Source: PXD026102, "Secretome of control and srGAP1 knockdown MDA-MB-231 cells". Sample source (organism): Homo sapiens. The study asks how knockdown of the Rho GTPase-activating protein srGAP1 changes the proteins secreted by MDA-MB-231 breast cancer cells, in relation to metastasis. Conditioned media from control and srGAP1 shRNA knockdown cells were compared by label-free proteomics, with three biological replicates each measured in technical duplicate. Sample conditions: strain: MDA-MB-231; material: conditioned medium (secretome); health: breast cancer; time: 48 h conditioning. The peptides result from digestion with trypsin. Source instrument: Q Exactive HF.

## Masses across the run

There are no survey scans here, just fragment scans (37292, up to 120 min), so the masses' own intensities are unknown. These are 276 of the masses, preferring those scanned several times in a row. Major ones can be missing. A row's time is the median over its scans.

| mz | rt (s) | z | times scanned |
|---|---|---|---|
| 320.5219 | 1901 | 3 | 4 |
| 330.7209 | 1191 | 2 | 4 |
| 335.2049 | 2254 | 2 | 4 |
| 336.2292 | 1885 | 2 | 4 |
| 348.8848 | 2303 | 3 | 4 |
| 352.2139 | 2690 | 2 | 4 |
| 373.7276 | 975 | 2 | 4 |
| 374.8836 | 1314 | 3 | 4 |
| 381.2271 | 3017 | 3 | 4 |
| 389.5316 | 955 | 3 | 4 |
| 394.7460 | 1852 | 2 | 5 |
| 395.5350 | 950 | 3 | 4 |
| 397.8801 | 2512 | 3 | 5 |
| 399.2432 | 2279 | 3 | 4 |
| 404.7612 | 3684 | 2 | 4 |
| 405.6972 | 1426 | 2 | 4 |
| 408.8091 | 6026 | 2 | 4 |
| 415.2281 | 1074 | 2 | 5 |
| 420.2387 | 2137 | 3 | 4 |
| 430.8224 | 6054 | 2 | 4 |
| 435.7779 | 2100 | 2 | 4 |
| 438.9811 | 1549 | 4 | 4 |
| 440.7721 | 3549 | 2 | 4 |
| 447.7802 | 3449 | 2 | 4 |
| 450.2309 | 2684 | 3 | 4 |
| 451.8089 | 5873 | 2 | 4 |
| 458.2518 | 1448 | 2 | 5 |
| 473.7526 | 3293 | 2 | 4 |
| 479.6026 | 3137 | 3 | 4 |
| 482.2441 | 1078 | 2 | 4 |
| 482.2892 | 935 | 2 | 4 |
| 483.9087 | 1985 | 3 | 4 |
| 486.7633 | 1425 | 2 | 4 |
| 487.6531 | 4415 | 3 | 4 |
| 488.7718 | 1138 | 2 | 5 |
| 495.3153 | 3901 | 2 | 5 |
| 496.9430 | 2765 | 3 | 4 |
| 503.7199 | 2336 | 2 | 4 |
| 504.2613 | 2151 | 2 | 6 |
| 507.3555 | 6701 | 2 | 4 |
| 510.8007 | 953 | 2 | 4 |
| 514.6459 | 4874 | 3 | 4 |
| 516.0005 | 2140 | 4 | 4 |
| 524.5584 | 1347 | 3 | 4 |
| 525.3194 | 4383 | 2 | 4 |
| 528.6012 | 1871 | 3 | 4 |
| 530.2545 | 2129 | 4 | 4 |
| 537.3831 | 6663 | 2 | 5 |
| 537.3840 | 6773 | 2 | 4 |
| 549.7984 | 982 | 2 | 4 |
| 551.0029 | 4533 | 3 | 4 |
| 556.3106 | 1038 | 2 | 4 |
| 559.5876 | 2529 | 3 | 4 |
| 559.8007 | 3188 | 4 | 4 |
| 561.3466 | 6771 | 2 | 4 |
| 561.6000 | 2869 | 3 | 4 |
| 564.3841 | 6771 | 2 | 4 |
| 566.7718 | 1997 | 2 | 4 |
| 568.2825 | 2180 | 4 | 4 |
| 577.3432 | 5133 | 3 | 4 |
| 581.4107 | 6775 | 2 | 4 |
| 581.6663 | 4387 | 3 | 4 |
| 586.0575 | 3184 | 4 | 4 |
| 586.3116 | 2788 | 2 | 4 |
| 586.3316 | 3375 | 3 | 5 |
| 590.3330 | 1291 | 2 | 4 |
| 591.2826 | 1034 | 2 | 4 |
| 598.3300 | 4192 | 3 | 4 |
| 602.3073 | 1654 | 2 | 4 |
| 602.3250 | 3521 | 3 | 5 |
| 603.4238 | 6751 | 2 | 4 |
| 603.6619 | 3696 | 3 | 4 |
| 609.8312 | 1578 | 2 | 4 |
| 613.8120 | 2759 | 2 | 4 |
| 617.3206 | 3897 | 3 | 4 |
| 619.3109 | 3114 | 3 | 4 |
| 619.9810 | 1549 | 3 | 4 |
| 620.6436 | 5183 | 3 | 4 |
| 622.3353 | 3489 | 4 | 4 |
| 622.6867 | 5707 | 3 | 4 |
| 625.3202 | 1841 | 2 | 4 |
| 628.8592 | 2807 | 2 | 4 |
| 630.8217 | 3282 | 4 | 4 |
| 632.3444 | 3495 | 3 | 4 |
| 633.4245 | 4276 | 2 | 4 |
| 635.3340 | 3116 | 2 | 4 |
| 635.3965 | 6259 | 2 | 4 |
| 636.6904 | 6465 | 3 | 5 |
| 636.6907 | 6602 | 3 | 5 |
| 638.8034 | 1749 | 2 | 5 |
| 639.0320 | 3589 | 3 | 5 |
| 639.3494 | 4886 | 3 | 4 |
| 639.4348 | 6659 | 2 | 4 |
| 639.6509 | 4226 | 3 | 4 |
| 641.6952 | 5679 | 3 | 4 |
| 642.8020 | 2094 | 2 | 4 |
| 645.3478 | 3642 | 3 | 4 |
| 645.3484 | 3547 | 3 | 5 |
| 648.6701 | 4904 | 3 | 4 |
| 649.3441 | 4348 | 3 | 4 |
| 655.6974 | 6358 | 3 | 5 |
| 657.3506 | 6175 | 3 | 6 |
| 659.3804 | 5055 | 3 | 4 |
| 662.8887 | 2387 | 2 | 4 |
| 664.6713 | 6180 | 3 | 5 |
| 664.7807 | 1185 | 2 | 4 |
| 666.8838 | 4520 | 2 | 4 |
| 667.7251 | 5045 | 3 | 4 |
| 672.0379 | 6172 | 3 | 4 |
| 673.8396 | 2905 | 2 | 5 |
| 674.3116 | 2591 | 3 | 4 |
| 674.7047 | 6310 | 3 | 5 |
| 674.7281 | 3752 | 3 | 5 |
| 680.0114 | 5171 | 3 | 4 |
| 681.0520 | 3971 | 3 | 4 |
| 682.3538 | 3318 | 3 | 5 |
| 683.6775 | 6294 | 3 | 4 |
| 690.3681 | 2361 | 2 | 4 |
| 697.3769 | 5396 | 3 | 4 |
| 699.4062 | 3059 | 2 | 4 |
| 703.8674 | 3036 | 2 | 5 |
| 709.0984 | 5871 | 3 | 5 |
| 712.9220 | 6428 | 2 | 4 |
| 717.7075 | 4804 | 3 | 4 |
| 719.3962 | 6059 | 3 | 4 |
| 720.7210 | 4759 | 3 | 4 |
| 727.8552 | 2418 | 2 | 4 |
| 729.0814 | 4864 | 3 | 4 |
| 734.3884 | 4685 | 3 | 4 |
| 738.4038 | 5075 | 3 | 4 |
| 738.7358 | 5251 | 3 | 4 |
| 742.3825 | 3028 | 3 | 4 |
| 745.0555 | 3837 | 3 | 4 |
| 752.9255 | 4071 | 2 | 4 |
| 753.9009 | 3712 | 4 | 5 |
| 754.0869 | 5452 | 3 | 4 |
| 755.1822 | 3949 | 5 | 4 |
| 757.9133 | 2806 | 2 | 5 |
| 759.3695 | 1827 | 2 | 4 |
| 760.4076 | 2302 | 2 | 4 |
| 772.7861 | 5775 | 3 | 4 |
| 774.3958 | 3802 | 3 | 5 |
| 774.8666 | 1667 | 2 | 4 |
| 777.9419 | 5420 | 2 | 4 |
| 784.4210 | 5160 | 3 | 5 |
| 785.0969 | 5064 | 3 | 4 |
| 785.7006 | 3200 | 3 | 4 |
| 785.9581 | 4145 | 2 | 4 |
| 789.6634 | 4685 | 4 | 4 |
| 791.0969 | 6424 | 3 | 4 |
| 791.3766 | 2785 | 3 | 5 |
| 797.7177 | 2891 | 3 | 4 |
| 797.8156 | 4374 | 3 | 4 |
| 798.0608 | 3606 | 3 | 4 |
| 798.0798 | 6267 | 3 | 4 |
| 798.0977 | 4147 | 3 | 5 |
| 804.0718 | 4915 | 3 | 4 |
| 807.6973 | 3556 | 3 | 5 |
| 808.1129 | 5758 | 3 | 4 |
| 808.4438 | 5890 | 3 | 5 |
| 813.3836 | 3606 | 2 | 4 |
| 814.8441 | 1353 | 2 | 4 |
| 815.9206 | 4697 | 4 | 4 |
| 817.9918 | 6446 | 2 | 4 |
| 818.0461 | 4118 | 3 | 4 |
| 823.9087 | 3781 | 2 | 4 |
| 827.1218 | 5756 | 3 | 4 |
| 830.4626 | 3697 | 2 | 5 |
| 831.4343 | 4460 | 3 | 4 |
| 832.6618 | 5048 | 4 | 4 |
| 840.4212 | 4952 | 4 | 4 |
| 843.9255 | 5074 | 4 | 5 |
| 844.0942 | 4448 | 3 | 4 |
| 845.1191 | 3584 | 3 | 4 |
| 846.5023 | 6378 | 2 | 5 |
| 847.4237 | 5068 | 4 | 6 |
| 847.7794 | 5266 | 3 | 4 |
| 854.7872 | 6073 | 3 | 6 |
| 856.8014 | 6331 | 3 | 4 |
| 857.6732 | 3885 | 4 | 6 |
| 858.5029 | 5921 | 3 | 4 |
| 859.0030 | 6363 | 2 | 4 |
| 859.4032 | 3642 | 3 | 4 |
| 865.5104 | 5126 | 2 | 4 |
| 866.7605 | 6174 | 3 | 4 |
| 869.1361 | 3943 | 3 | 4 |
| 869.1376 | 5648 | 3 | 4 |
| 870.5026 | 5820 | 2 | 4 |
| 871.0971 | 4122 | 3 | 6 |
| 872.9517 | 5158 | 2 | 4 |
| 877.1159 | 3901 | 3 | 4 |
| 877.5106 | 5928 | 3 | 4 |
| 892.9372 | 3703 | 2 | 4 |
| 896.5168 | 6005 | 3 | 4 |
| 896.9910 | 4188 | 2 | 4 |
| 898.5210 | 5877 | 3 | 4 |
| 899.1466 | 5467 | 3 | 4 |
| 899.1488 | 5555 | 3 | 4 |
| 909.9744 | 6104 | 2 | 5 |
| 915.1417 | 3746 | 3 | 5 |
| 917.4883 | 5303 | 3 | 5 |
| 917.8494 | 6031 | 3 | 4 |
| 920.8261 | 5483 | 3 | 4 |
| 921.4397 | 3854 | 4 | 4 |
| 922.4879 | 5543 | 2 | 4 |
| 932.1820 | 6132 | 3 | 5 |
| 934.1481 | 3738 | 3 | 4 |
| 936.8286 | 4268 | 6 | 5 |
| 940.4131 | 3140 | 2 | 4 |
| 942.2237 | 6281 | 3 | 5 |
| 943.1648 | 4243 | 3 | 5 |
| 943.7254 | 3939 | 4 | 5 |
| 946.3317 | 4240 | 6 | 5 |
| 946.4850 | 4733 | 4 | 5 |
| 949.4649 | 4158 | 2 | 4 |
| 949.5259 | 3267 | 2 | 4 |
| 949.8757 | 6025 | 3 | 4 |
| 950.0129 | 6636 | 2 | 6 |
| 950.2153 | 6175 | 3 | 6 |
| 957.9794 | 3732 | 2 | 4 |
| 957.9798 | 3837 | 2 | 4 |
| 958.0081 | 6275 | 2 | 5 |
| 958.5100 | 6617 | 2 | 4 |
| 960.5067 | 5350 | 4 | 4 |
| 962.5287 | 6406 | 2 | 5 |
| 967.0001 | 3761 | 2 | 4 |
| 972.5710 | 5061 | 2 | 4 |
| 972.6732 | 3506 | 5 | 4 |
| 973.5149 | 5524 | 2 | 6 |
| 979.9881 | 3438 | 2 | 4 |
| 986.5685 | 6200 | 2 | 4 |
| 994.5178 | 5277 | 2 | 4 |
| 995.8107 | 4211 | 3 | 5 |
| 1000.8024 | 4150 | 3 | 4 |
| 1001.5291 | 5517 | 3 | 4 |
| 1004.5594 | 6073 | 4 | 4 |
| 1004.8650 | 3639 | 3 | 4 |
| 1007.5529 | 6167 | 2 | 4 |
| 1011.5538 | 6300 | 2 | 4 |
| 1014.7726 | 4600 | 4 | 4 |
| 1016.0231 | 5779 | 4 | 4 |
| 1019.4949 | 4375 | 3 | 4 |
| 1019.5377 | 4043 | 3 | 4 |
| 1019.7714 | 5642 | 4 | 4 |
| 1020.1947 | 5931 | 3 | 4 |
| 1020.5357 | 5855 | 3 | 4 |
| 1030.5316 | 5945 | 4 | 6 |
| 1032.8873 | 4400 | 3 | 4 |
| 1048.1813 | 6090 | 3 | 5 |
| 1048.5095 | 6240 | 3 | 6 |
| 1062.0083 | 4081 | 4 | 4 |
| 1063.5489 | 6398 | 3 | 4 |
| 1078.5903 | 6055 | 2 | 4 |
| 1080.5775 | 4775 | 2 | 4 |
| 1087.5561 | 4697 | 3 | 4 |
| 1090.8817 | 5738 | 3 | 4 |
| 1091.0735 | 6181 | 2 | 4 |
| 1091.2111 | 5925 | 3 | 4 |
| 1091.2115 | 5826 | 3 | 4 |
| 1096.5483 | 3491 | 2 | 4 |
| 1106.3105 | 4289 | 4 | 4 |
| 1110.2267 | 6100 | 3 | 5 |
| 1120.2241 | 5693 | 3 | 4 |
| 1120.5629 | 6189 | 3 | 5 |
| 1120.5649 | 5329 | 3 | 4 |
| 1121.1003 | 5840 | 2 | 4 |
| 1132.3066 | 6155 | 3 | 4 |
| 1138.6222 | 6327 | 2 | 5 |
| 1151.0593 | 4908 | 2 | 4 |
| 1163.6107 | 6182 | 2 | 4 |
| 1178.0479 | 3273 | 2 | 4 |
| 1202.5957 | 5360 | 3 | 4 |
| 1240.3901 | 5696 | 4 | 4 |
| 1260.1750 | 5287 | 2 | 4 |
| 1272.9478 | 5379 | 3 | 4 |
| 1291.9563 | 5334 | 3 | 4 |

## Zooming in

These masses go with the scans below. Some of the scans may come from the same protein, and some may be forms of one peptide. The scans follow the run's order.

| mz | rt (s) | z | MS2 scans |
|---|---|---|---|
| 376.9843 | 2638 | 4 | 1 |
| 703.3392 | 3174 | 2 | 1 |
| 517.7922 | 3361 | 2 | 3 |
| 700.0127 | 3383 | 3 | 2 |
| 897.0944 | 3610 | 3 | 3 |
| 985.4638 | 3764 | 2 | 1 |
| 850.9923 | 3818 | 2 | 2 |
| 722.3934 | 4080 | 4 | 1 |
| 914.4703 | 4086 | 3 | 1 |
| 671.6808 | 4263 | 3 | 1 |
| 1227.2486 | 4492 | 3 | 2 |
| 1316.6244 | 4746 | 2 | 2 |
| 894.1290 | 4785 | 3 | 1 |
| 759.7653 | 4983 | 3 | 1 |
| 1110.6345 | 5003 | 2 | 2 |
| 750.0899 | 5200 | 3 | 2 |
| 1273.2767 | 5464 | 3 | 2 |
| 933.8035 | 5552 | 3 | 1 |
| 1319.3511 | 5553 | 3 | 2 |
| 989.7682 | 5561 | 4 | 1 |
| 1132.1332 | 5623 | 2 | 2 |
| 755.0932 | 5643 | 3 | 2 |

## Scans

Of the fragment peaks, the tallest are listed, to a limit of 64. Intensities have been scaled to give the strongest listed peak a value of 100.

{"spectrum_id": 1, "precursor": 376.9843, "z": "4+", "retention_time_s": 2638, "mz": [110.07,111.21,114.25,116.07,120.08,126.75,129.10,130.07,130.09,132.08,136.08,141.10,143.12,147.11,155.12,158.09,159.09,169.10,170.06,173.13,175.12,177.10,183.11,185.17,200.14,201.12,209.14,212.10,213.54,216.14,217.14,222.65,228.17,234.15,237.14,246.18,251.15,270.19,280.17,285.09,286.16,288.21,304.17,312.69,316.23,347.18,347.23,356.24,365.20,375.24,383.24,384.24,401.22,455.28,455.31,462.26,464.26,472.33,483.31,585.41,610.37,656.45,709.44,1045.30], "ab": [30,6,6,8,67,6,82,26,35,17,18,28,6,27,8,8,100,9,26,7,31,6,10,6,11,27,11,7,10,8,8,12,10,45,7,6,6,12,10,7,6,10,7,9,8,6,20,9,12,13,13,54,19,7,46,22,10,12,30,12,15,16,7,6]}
Top candidate: VKFPPNIVNIHVK - 0.99
Fragment matches:
110.07  immonium H
120.08  immonium F
129.10  y1-H2O
130.09  y1-NH3
147.11  y1
228.17  b2
246.18  y2
375.24  b3
383.24  y3
610.37  y5
709.44  y6

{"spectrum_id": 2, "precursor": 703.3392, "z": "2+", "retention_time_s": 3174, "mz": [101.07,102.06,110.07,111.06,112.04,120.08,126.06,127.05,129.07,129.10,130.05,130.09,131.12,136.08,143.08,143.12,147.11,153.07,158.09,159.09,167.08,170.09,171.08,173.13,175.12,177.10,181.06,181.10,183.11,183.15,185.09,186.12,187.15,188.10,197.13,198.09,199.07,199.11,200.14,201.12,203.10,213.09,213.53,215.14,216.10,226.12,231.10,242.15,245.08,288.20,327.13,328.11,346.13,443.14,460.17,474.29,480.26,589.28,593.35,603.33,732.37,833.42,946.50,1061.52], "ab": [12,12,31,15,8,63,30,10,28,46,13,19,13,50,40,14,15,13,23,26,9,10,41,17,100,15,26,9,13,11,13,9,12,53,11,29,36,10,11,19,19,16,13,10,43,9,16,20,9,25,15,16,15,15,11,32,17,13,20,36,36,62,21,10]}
Top candidate: NTEDLTEEWLR - 0.99
Fragment matches:
102.06  immonium E
158.09  y1-NH3
159.09  immonium W
175.12  y1
187.15  int LT-CO
188.10  a2
197.13  int LT-H2O
198.09  b2-H2O
199.07  b2-NH3
203.10  int TE-CO
213.09  int TE-H2O
215.14  int LT
216.10  b2
231.10  int TE
245.08  int ED
288.20  y2
327.13  b3-H2O
328.11  b3-NH3
346.13  int TED
443.14  b4-NH3
460.17  b4
474.29  y3
603.33  y4
732.37  y5
833.42  y6
946.50  y7
1061.52  y8

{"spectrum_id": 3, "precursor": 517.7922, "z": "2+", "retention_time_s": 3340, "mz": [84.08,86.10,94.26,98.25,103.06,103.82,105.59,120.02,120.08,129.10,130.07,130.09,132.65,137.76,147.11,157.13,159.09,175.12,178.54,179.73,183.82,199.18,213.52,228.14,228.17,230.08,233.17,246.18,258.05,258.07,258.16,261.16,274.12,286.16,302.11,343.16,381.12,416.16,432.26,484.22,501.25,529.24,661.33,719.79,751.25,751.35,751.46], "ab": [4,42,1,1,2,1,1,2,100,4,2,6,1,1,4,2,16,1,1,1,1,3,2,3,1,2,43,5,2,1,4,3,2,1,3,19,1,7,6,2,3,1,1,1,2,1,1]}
Top candidate: FIINDWVK - 0.98
Fragment matches:
84.08  immonium K-NH3
86.10  immonium L/I
120.08  immonium F
129.10  y1-H2O
130.09  y1-NH3
147.11  y1
159.09  immonium W
228.14  int IN
228.17  y2-H2O
230.08  int ND
233.17  a2
246.18  y2
258.16  int WV-CO
261.16  b2
274.12  int DW-CO
286.16  int WV
302.11  int DW
343.16  int IND
416.16  int NDW
432.26  y3
529.24  int INDW
661.33  y5

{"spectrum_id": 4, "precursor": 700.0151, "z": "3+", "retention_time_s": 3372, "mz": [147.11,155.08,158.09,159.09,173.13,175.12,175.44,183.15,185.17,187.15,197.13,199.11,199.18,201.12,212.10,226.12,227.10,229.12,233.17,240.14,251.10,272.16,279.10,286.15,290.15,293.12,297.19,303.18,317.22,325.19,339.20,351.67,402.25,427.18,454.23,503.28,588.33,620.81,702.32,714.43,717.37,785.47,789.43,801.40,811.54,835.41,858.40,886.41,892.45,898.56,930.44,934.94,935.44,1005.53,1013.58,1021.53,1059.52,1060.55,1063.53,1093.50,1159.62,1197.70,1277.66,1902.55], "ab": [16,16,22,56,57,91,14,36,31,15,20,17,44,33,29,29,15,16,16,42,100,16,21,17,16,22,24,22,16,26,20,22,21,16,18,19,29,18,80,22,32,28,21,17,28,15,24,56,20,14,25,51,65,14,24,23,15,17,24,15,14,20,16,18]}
Top candidate: KQLC[+57.0215]SFQIYEVPWEDR - 0.90
Fragment matches:
158.09  y1-NH3
159.09  immonium W
175.12  y1
240.14  b2-NH3
290.15  y2
351.67  y5++
702.32  y5
801.40  y6
892.45  b7
930.44  y7
1005.53  b8
1093.50  y8

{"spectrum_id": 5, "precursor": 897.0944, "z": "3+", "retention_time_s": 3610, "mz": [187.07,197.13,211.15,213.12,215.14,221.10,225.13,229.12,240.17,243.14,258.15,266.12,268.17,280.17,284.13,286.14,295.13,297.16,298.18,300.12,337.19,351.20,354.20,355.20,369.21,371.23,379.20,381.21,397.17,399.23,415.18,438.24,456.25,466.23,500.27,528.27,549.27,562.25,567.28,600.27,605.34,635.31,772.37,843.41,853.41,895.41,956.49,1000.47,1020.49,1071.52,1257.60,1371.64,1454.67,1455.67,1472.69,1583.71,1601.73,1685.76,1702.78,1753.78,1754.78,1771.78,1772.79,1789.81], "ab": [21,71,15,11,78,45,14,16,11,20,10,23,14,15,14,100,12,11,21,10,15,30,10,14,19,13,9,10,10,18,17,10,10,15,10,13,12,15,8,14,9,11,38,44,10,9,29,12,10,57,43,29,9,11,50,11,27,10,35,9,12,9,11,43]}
Top candidate: unassigned

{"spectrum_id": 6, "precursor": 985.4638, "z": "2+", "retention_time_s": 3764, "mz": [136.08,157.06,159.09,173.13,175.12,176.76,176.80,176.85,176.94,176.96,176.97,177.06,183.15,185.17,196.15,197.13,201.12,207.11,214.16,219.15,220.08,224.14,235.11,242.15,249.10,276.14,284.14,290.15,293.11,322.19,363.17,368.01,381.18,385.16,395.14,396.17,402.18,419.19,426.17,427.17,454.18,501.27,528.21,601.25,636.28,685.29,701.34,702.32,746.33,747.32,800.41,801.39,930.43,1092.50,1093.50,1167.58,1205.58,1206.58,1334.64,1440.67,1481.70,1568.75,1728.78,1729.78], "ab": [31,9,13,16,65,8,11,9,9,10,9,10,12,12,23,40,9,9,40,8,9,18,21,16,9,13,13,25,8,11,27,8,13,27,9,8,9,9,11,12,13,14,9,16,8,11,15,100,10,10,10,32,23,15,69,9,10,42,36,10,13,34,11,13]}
Compared with scan 4, this peptide measures about 128.11 Da lighter. Recurring here: that scan's y1, y2, y5, y6, y7 and y8.
Top candidate: QLC[+57.0215]SFQIYEVPWEDR - 0.99
Fragment matches:
136.08  immonium Y
159.09  immonium W
175.12  y1
197.13  int VP
207.11  int SF-CO
214.16  a2
224.14  b2-H2O
235.11  int SF
242.15  b2
276.14  int FQ
284.14  int PW
290.15  y2
293.11  int YE
363.17  int SFQ
385.16  b3-NH3
395.14  int C[+57.0215]SF
402.18  b3
419.19  y3
528.21  int PWED
636.28  b5
685.29  y5-NH3
702.32  y5
746.33  b6-H2O
801.39  y6
930.43  y7
1093.50  y8
1206.58  y9
1334.64  y10
1481.70  y11
1568.75  y12
1728.78  y13
1729.78  y13 isotope

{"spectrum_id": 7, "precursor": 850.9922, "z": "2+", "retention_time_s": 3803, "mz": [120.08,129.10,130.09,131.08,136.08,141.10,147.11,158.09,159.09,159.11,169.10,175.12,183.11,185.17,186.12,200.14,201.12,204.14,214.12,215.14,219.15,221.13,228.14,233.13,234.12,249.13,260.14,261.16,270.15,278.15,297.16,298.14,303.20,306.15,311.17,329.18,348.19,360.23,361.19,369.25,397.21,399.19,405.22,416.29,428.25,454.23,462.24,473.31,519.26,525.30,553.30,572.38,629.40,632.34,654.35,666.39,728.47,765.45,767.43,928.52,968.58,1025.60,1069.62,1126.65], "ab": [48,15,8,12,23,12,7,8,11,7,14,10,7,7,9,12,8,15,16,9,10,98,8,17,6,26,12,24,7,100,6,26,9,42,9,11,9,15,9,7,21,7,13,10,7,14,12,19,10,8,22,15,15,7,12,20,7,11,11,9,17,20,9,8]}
Top candidate: no peptide assigned

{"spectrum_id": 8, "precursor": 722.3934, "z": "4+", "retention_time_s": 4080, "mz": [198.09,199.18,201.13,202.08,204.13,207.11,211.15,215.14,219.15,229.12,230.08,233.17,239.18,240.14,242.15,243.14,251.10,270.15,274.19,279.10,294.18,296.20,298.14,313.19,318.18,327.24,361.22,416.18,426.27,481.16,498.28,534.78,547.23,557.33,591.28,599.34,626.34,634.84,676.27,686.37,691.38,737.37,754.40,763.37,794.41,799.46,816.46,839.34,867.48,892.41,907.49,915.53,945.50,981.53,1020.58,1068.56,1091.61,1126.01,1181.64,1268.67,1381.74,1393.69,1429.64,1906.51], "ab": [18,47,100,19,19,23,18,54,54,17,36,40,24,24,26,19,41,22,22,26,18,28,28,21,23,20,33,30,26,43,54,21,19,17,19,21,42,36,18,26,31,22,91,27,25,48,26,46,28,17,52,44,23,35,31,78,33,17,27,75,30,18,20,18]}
Top candidate: LEKLDSLLSDYDILSLSNIQQHSVR - 0.99
Fragment matches:
215.14  a2
243.14  b2
274.19  y2
361.22  y3
481.16  int SDYD
498.28  y4
534.78  y9++
599.34  b5
626.34  y5
634.84  y11++
686.37  b6
691.38  y12++
737.37  y6-NH3
754.40  y6
799.46  b7
867.48  y7
981.53  y8
1068.56  y9
1181.64  y10
1268.67  y11

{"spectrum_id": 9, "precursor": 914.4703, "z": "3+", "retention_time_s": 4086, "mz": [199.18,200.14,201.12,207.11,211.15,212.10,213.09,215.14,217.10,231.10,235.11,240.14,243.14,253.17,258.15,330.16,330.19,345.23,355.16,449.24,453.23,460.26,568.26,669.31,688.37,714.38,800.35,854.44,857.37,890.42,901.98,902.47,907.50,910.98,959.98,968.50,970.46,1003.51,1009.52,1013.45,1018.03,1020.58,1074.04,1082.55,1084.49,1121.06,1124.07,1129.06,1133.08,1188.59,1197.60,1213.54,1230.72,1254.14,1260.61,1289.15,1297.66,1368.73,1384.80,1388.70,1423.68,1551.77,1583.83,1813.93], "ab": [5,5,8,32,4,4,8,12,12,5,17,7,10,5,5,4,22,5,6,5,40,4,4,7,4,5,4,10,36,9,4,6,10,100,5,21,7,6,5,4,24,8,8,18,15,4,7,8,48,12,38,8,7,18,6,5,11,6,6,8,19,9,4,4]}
Top candidate: FSLETEVDLRKPLENLGMTDMFR - 0.99
Fragment matches:
201.12  int SL
207.11  a2
211.15  int PL
213.09  int ET-H2O
215.14  int LE-CO
217.10  b2-H2O
231.10  int ET
235.11  b2
243.14  int LE
330.19  b3-H2O
453.23  y3
568.26  y4
669.31  y5
800.35  y6
854.44  y14++
857.37  y7
901.98  y15-H2O++
902.47  y15-NH3++
910.98  y15++
959.98  y16-NH3++
968.50  y16++
970.46  y8
1009.52  y17-NH3++
1018.03  y17++
1074.04  y18-NH3++
1082.55  y18++
1084.49  y9
1124.07  y19-H2O++
1133.08  y19++
1188.59  y20-H2O++
1197.60  y20++
1213.54  y10
1254.14  y21++
1289.15  y22-NH3++
1297.66  y22++
1423.68  y12
1551.77  y13

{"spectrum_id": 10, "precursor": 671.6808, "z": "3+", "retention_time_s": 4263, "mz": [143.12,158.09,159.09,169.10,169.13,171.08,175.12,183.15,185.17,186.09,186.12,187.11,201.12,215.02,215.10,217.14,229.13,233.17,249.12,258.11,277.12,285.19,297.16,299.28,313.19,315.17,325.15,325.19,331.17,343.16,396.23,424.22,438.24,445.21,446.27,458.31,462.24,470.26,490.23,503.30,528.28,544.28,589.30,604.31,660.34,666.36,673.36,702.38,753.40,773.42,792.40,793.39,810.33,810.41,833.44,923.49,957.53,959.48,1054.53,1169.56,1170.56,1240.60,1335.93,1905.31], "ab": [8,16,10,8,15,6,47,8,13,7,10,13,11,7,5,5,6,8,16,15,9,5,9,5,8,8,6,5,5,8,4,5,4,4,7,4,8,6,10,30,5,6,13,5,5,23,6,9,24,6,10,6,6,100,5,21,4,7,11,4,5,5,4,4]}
Top candidate: FEGGVVIAADMLGSYGSLAR - 0.99
Fragment matches:
158.09  y1-NH3
175.12  y1
201.12  int SL
229.13  y2-NH3
249.12  a2
258.11  int AAD
277.12  b2
313.19  int GGVV
343.16  int EGGV
446.27  y4
462.24  a5
490.23  b5
503.30  y5
589.30  b6
666.36  y6
702.38  b7
753.40  y7
773.42  b8
792.40  y8-H2O
793.39  y8-NH3
810.41  y8
923.49  y9
959.48  b10
1054.53  y10
1169.56  y11
1170.56  y11 isotope
1240.60  y12

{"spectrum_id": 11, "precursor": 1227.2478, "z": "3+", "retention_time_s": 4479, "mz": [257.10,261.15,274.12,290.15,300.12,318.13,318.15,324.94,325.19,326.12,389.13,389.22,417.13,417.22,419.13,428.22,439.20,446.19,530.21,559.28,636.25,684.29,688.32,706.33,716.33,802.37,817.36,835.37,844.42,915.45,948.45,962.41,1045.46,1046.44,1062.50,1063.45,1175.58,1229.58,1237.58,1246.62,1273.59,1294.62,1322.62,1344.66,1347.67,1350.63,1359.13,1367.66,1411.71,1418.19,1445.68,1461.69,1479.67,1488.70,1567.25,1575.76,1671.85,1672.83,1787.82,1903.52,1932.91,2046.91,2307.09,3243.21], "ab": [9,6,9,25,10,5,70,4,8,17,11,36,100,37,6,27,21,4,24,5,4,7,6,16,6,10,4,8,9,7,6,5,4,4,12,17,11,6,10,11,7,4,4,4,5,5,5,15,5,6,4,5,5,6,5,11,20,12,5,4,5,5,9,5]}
Top candidate: C[+39.9949]LC[+57.0215]LPGYVPSDKPNYC[+57.0215]TPLNTALNLEKDSDLE - 0.75 / another sequence or form - 0.25
Fragment matches:
257.10  b2
261.15  y2
274.12  int LC[+57.0215]
300.12  int PSD
318.15  int PGY
325.19  int PLN
389.13  a3
417.13  b3
417.22  int PGYV
428.22  int PSDK
446.19  int KDSD
530.21  b4
636.25  int PNYC[+57.0215]T
684.29  b6
688.32  y6-H2O
706.33  y6
817.36  y7-H2O
835.37  y7
948.45  y8
1062.50  y9
1175.58  y10
1246.62  y11
1347.67  y12
1359.13  y24-NH3++
1367.66  y24++
1567.25  y28-NH3++
1575.76  y28++
1671.85  y15
2307.09  y20

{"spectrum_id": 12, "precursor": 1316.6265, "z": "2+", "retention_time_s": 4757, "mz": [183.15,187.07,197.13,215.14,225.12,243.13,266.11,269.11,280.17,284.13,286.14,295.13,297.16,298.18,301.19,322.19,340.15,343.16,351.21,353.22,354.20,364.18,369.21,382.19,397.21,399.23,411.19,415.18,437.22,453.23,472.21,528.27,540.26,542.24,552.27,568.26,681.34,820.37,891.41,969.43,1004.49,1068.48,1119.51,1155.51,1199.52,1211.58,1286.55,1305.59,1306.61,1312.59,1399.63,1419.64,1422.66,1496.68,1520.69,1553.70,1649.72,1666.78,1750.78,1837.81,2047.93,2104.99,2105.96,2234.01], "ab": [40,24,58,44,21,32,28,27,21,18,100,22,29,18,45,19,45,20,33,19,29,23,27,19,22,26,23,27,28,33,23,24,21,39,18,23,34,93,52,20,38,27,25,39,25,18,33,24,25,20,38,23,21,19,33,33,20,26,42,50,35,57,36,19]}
Top candidate: GVEIEGPLSTETNWDIAHMISGFE - 0.99
Fragment matches:
266.11  int EGP-H2O
280.17  int PLS-H2O
284.13  int EGP
286.14  b3
295.13  y2
298.18  int PLS
322.19  int IAH
340.15  int AHM
382.19  int HMI
397.21  int IEGP
399.23  b4
437.22  int DIAH
453.23  int IAHM
528.27  b5
552.27  y5
820.37  y7
891.41  y8
1004.49  y9
1119.51  y10
1305.59  y11
1419.64  y12
1496.68  b14-NH3
1520.69  y13
1649.72  y14
1750.78  y15
1837.81  y16
2047.93  y18
2104.99  y19
2234.01  y20

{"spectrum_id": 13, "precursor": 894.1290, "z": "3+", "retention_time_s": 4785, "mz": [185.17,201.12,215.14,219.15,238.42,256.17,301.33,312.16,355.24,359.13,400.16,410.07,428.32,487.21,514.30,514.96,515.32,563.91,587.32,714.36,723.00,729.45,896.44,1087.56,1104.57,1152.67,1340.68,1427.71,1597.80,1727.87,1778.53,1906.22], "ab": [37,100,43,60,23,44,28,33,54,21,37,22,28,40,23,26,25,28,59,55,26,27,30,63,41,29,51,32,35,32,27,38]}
Top candidate: [+43.0058]-LVVLDEELEGISPDELKDELPER - 0.35 / another sequence or form - 0.65
Fragment matches:
256.17  b2
355.24  b3
487.21  int LDEE
514.30  y4
714.36  y12++
1340.68  b12
1427.71  y12
1597.80  y14

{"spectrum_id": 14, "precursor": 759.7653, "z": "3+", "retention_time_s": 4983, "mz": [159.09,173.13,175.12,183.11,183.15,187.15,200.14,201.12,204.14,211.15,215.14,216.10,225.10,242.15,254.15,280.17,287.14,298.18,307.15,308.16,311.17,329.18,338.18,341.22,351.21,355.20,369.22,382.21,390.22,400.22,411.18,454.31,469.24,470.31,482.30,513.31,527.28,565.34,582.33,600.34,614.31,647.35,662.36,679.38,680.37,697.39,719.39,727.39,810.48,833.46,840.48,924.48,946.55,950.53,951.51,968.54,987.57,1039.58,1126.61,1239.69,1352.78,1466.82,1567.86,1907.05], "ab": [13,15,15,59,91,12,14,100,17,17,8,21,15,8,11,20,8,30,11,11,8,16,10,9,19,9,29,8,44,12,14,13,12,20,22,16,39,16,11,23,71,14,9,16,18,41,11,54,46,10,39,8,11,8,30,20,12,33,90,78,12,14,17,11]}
Top candidate: no confident match

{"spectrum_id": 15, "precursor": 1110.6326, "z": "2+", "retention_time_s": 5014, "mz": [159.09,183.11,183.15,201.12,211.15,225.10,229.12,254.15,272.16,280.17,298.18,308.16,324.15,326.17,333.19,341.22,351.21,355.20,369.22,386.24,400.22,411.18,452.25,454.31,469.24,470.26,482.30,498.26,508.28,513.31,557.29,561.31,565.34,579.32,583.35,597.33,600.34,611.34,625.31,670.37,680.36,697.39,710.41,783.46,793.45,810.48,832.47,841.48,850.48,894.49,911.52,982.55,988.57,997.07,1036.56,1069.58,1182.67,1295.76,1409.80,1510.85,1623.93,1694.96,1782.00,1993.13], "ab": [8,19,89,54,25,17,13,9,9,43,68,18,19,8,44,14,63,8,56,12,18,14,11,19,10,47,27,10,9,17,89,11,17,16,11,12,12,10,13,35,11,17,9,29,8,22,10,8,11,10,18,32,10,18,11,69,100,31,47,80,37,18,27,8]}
Top candidate: EVPLSALTNILSAQLISHWK - 0.99
Fragment matches:
159.09  immonium W
183.15  int PL-CO
201.12  a2
211.15  int PL
225.10  int SH
229.12  b2
254.15  int LSA-H2O
272.16  int LSA
298.18  a3
308.16  b3-H2O
324.15  int HW
326.17  b3
333.19  y2
341.22  int NIL
369.22  int PLSA
400.22  int ALTN
411.18  int SHW
470.26  y3
482.30  int PLSAL
508.28  b5-H2O
557.29  y4
579.32  b6-H2O
583.35  int PLSALT
597.33  b6
670.37  y5
710.41  b7
783.46  y6
793.45  b8-H2O
894.49  y7-NH3
911.52  y7
982.55  y8
1069.58  y9
1182.67  y10
1295.76  y11
1409.80  y12
1510.85  y13
1623.93  y14
1694.96  y15
1782.00  y16

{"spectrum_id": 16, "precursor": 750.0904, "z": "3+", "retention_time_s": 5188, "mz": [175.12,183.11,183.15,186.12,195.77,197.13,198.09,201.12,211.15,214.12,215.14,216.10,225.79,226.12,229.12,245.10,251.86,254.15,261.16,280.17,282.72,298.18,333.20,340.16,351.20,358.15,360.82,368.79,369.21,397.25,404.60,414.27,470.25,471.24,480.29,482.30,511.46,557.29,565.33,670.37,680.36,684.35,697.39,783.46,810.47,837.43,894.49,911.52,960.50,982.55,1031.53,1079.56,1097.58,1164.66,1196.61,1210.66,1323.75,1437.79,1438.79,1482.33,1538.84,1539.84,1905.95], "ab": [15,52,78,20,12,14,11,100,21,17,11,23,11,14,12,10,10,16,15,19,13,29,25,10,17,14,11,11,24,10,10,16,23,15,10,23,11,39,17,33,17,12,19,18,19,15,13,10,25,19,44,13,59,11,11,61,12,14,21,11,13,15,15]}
Relative to scan 15, this peptide measures about 28.00 Da heavier. Recurring here: scan 15's b2, y2, y3, y4, y5, y6, y7 and y8. Moved by the same mass: that scan's y9 to 1097.58, y10 to 1210.66, y11 to 1323.75, y12 to 1437.79, y13 to 1538.84.
Top candidate: EVPLSALTNILS[+27.9949]AQLISHWK - 0.90
Fragment matches:
201.12  a2
229.12  b2
298.18  a3
333.20  y2
369.21  int PLSA
397.25  int VPLS
470.25  y3
482.30  int PLSAL
557.29  y4
670.37  y5
783.46  y6
894.49  y7-NH3
911.52  y7
982.55  y8
1079.56  y9-H2O
1097.58  y9
1210.66  y10
1323.75  y11
1437.79  y12
1438.79  y12 isotope
1538.84  y13
1539.84  y13 isotope

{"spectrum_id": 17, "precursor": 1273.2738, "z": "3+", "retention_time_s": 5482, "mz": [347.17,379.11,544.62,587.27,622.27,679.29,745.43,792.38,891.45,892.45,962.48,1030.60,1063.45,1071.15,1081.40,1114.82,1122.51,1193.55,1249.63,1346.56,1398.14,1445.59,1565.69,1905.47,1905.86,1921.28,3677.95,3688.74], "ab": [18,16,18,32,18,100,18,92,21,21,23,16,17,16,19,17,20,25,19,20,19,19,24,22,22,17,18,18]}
Top candidate: QSELEPVVSLVDVLEEDEELENEAC[+57.0215]AVLGGSDSEK - 0.90
Fragment matches:
587.27  b5
622.27  y6
679.29  y7
792.38  y8
891.45  y9
892.45  y9 isotope
962.48  y10
1122.51  y11
1193.55  y12
1565.69  y15

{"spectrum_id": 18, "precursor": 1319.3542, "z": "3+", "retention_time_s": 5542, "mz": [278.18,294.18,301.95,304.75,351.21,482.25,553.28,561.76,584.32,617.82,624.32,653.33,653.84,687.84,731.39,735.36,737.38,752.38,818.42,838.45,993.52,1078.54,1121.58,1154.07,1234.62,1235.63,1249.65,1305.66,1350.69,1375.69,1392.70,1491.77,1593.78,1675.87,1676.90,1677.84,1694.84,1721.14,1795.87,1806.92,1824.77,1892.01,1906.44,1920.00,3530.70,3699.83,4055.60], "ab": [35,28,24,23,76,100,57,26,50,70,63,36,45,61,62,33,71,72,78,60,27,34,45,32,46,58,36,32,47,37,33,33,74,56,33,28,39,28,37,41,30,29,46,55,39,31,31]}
Top candidate: DRNVVFSPYGVASVLAMLQLTTGGETQQQIQAAMGFK - 0.99
Fragment matches:
294.18  y2
351.21  y3
482.25  y4
553.28  y5
584.32  b5
617.82  b11++
624.32  y6
653.33  b12++
653.84  b12++ isotope
687.84  b13-H2O++
731.39  b6
735.36  y7-NH3
737.38  b14-H2O++
752.38  y7
818.42  b7
838.45  b16++
993.52  y9
1078.54  b9
1121.58  y10
1234.62  b11
1235.63  b11 isotope
1249.65  y11
1305.66  b12
1350.69  y12
1392.70  b13
1491.77  b14
1593.78  y15
1675.87  b16
1677.84  y32-H2O++
1694.84  y16
1795.87  y17
1806.92  b17
1892.01  a18
1920.00  b18

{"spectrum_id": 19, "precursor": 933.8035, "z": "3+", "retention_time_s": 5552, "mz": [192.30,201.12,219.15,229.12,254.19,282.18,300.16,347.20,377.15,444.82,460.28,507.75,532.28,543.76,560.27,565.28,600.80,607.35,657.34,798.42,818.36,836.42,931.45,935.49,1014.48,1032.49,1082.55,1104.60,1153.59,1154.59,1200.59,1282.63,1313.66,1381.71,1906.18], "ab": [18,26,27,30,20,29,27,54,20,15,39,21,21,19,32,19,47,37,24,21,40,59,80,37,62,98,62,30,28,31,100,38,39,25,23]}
Top candidate: SEMENVNTLNAQIQVLNGHMKNASR selected as M+1 - 0.55 / another sequence or form - 0.45
Fragment matches:
507.75  y9++
798.42  y14++
1014.48  y9
1104.60  y20++
1282.63  y23-H2O++

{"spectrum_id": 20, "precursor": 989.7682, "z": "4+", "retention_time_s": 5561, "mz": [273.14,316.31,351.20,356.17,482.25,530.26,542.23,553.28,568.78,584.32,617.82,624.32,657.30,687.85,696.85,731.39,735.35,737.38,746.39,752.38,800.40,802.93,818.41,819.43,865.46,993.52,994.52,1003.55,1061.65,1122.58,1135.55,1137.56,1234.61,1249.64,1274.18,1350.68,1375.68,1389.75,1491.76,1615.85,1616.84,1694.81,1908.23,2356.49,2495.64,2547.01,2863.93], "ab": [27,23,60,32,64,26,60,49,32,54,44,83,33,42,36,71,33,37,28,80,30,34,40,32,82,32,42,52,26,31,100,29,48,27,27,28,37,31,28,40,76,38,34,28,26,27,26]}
The same neutral mass as scan 18, in a different charge state and at about the same time. Recurring here: scan 18's y4, y5, y6, y7, y9, y11, y12 and y16.
Top candidate: DRNVVFSPYGVASVLAMLQLTTGGETQQQIQAAMGFK - 0.99
Fragment matches:
351.20  y3
482.25  y4
553.28  y5
584.32  b5
617.82  b11++
624.32  y6
687.85  b13-H2O++
696.85  b13++
731.39  b6
735.35  y7-NH3
737.38  b14-H2O++
746.39  b14++
752.38  y7
800.40  b7-H2O
802.93  b15++
818.41  b7
865.46  y8
993.52  y9
1135.55  b10
1234.61  b11
1249.64  y11
1350.68  y12
1375.68  b13-NH3
1491.76  b14
1694.81  y16

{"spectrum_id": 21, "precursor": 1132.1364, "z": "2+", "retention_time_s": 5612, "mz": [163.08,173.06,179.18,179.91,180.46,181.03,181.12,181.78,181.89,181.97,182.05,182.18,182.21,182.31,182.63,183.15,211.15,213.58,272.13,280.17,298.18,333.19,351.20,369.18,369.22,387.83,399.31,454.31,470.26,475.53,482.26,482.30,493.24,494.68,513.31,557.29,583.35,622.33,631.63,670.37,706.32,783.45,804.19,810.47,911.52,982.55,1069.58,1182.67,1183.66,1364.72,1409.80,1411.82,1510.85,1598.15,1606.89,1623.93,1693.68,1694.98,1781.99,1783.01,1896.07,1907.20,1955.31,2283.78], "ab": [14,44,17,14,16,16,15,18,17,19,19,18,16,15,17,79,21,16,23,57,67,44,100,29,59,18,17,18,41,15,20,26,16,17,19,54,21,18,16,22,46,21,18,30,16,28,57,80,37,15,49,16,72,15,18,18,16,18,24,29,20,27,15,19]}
Against scan 15, this peptide measures about 43.01 Da heavier. Recurring here: that scan's y8, y9, y10, y12, y13, y14, y15 and y16. Moved by the same mass: that scan's b2 to 272.13, b3 to 369.18.
Top candidate: [+43.0058]-EVPLSALTNILSAQLISHWK - 0.90
Fragment matches:
173.06  b1
272.13  b2
280.17  int PLS-H2O
298.18  int PLS
333.19  y2
369.18  b3
369.22  int PLSA
470.26  y3
482.26  b4
482.30  int PLSAL
557.29  y4
583.35  int PLSALT
622.33  b6-H2O
670.37  y5
783.45  y6
911.52  y7
982.55  y8
1069.58  y9
1182.67  y10
1409.80  y12
1510.85  y13
1606.89  y14-NH3
1623.93  y14
1694.98  y15
1781.99  y16
1783.01  y16 isotope

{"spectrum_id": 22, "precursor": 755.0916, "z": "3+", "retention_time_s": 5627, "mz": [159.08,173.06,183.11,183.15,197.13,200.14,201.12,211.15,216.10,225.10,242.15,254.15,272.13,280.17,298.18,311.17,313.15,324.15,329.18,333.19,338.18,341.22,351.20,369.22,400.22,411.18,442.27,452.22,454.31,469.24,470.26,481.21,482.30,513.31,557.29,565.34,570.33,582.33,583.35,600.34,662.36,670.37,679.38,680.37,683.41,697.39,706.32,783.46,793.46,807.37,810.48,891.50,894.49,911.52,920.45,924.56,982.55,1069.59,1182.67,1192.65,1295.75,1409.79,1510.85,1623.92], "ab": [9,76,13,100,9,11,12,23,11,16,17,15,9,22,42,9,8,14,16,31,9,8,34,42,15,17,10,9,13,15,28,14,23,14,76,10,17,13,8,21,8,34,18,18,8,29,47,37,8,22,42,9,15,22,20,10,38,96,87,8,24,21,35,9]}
Same neutral mass as scan 21, in a different charge state and at about the same time. Recurring here: that scan's y6, y7, y8, y9, y10, y12, y13 and y14.
Top candidate: [+43.0058]-EVPLSALTNILSAQLISHWK - 0.90
Fragment matches:
159.08  int SA
173.06  b1
183.11  int LS-H2O
183.15  int PL-CO
197.13  int VP
201.12  int LS
211.15  int PL
216.10  int TN
225.10  int SH
242.15  int QL
272.13  b2
280.17  int PLS-H2O
298.18  int PLS
311.17  int LTN-H2O
324.15  int HW
329.18  int LTN
333.19  y2
338.18  int ISH
341.22  int NIL
369.22  int PLSA
400.22  int ALTN
411.18  int SHW
442.27  int LTNI
470.26  y3
482.30  int PLSAL
557.29  y4
583.35  int PLSALT
670.37  y5
783.46  y6
891.50  y16++
894.49  y7-NH3
911.52  y7
982.55  y8
1069.59  y9
1182.67  y10
1295.75  y11
1409.79  y12
1510.85  y13
1623.92  y14

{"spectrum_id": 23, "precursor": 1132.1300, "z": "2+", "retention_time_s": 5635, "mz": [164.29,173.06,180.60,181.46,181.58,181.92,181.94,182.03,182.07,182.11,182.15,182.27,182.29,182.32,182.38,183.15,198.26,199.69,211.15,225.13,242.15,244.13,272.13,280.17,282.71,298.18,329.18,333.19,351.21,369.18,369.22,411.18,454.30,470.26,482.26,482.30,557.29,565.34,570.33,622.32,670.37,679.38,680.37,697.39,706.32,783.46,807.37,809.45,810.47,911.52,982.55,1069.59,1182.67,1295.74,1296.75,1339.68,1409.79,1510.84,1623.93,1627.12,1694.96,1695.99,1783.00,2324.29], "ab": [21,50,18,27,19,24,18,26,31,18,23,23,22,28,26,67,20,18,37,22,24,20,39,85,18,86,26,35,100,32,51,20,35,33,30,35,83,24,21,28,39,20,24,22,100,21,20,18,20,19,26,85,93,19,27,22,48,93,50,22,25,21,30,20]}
Same neutral mass as scan 22, in a different charge state and at about the same time. Shared peaks include scan 22's y7, y8, y9, y10, y11, y12, y13 and y14.
Top candidate: [+43.0058]-EVPLSALTNILSAQLISHWK - 0.90
Fragment matches:
173.06  b1
244.13  a2
272.13  b2
280.17  int PLS-H2O
298.18  int PLS
329.18  int LTN
333.19  y2
369.18  b3
369.22  int PLSA
411.18  int SHW
470.26  y3
482.26  b4
482.30  int PLSAL
557.29  y4
622.32  b6-H2O
670.37  y5
783.46  y6
911.52  y7
982.55  y8
1069.59  y9
1182.67  y10
1295.74  y11
1296.75  y11 isotope
1409.79  y12
1510.84  y13
1623.93  y14
1694.96  y15

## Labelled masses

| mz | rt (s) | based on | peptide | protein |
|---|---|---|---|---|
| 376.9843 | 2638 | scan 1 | VKFPPNIVNIHVK | LTBP1 |
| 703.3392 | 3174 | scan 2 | NTEDLTEEWLR | GMFB |
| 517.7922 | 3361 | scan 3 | FIINDWVK | SERPINE1 |
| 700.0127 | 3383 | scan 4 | KQLC[+57.0215]SFQIYEVPWEDR | CST2 |
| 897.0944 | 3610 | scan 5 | unlabelled | - |
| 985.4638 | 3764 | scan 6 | QLC[+57.0215]SFQIYEVPWEDR | CST2 |
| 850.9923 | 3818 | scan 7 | unlabelled | - |
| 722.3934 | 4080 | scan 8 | LEKLDSLLSDYDILSLSNIQQHSVR | ADAM17 |
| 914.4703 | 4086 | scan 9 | FSLETEVDLRKPLENLGMTDMFR | SERPINE1 |
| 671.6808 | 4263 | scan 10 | FEGGVVIAADMLGSYGSLAR | PSMB4 |
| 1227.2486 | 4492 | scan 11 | C[+39.9949]LC[+57.0215]LPGYVPSDKPNYC[+57.0215]TPLNTALNLEKDSDLE (uncertain) | LTBP1, if the peptide is right |
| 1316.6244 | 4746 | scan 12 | GVEIEGPLSTETNWDIAHMISGFE | PSMB4 |
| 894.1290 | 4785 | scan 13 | [+43.0058]-LVVLDEELEGISPDELKDELPER (only a guess) | GMFB, if the peptide is right |
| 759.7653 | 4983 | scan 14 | unlabelled | - |
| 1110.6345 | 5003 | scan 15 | EVPLSALTNILSAQLISHWK | SERPINE1 |
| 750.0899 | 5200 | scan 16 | EVPLSALTNILS[+27.9949]AQLISHWK | SERPINE1 |
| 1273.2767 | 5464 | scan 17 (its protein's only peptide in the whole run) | QSELEPVVSLVDVLEEDEELENEAC[+57.0215]AVLGGSDSEK | UBR7 (rests on one peptide) |
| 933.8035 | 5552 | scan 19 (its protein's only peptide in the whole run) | SEMENVNTLNAQIQVLNGHMKNASR selected as M+1 (uncertain) | CLEC4F, if the peptide is right (rests on one peptide) |
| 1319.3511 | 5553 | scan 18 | DRNVVFSPYGVASVLAMLQLTTGGETQQQIQAAMGFK | SERPINE1 |
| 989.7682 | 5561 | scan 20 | DRNVVFSPYGVASVLAMLQLTTGGETQQQIQAAMGFK | SERPINE1 |
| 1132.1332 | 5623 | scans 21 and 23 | [+43.0058]-EVPLSALTNILSAQLISHWK | SERPINE1 |
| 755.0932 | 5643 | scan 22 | [+43.0058]-EVPLSALTNILSAQLISHWK | SERPINE1 |

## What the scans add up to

- Scans 3, 9, 15, 16, 18, 20, 21, 22 and 23: 4 peptides of Plasminogen activator inhibitor 1 (SERPINE1, P05121). These scans cover residues 52-88, 157-164, 267-286 and 301-323 of its 402 residues.
- Scans 4 and 6: 2 peptides of Cystatin-SA (CST2, P09228). These scans cover residues 115-130 of its 141 residues.
- Scans 10 and 12: 2 peptides of Proteasome subunit beta type-4 (PSMB4, P28070). These scans cover residues 61-80 and 241-264 of its 264 residues.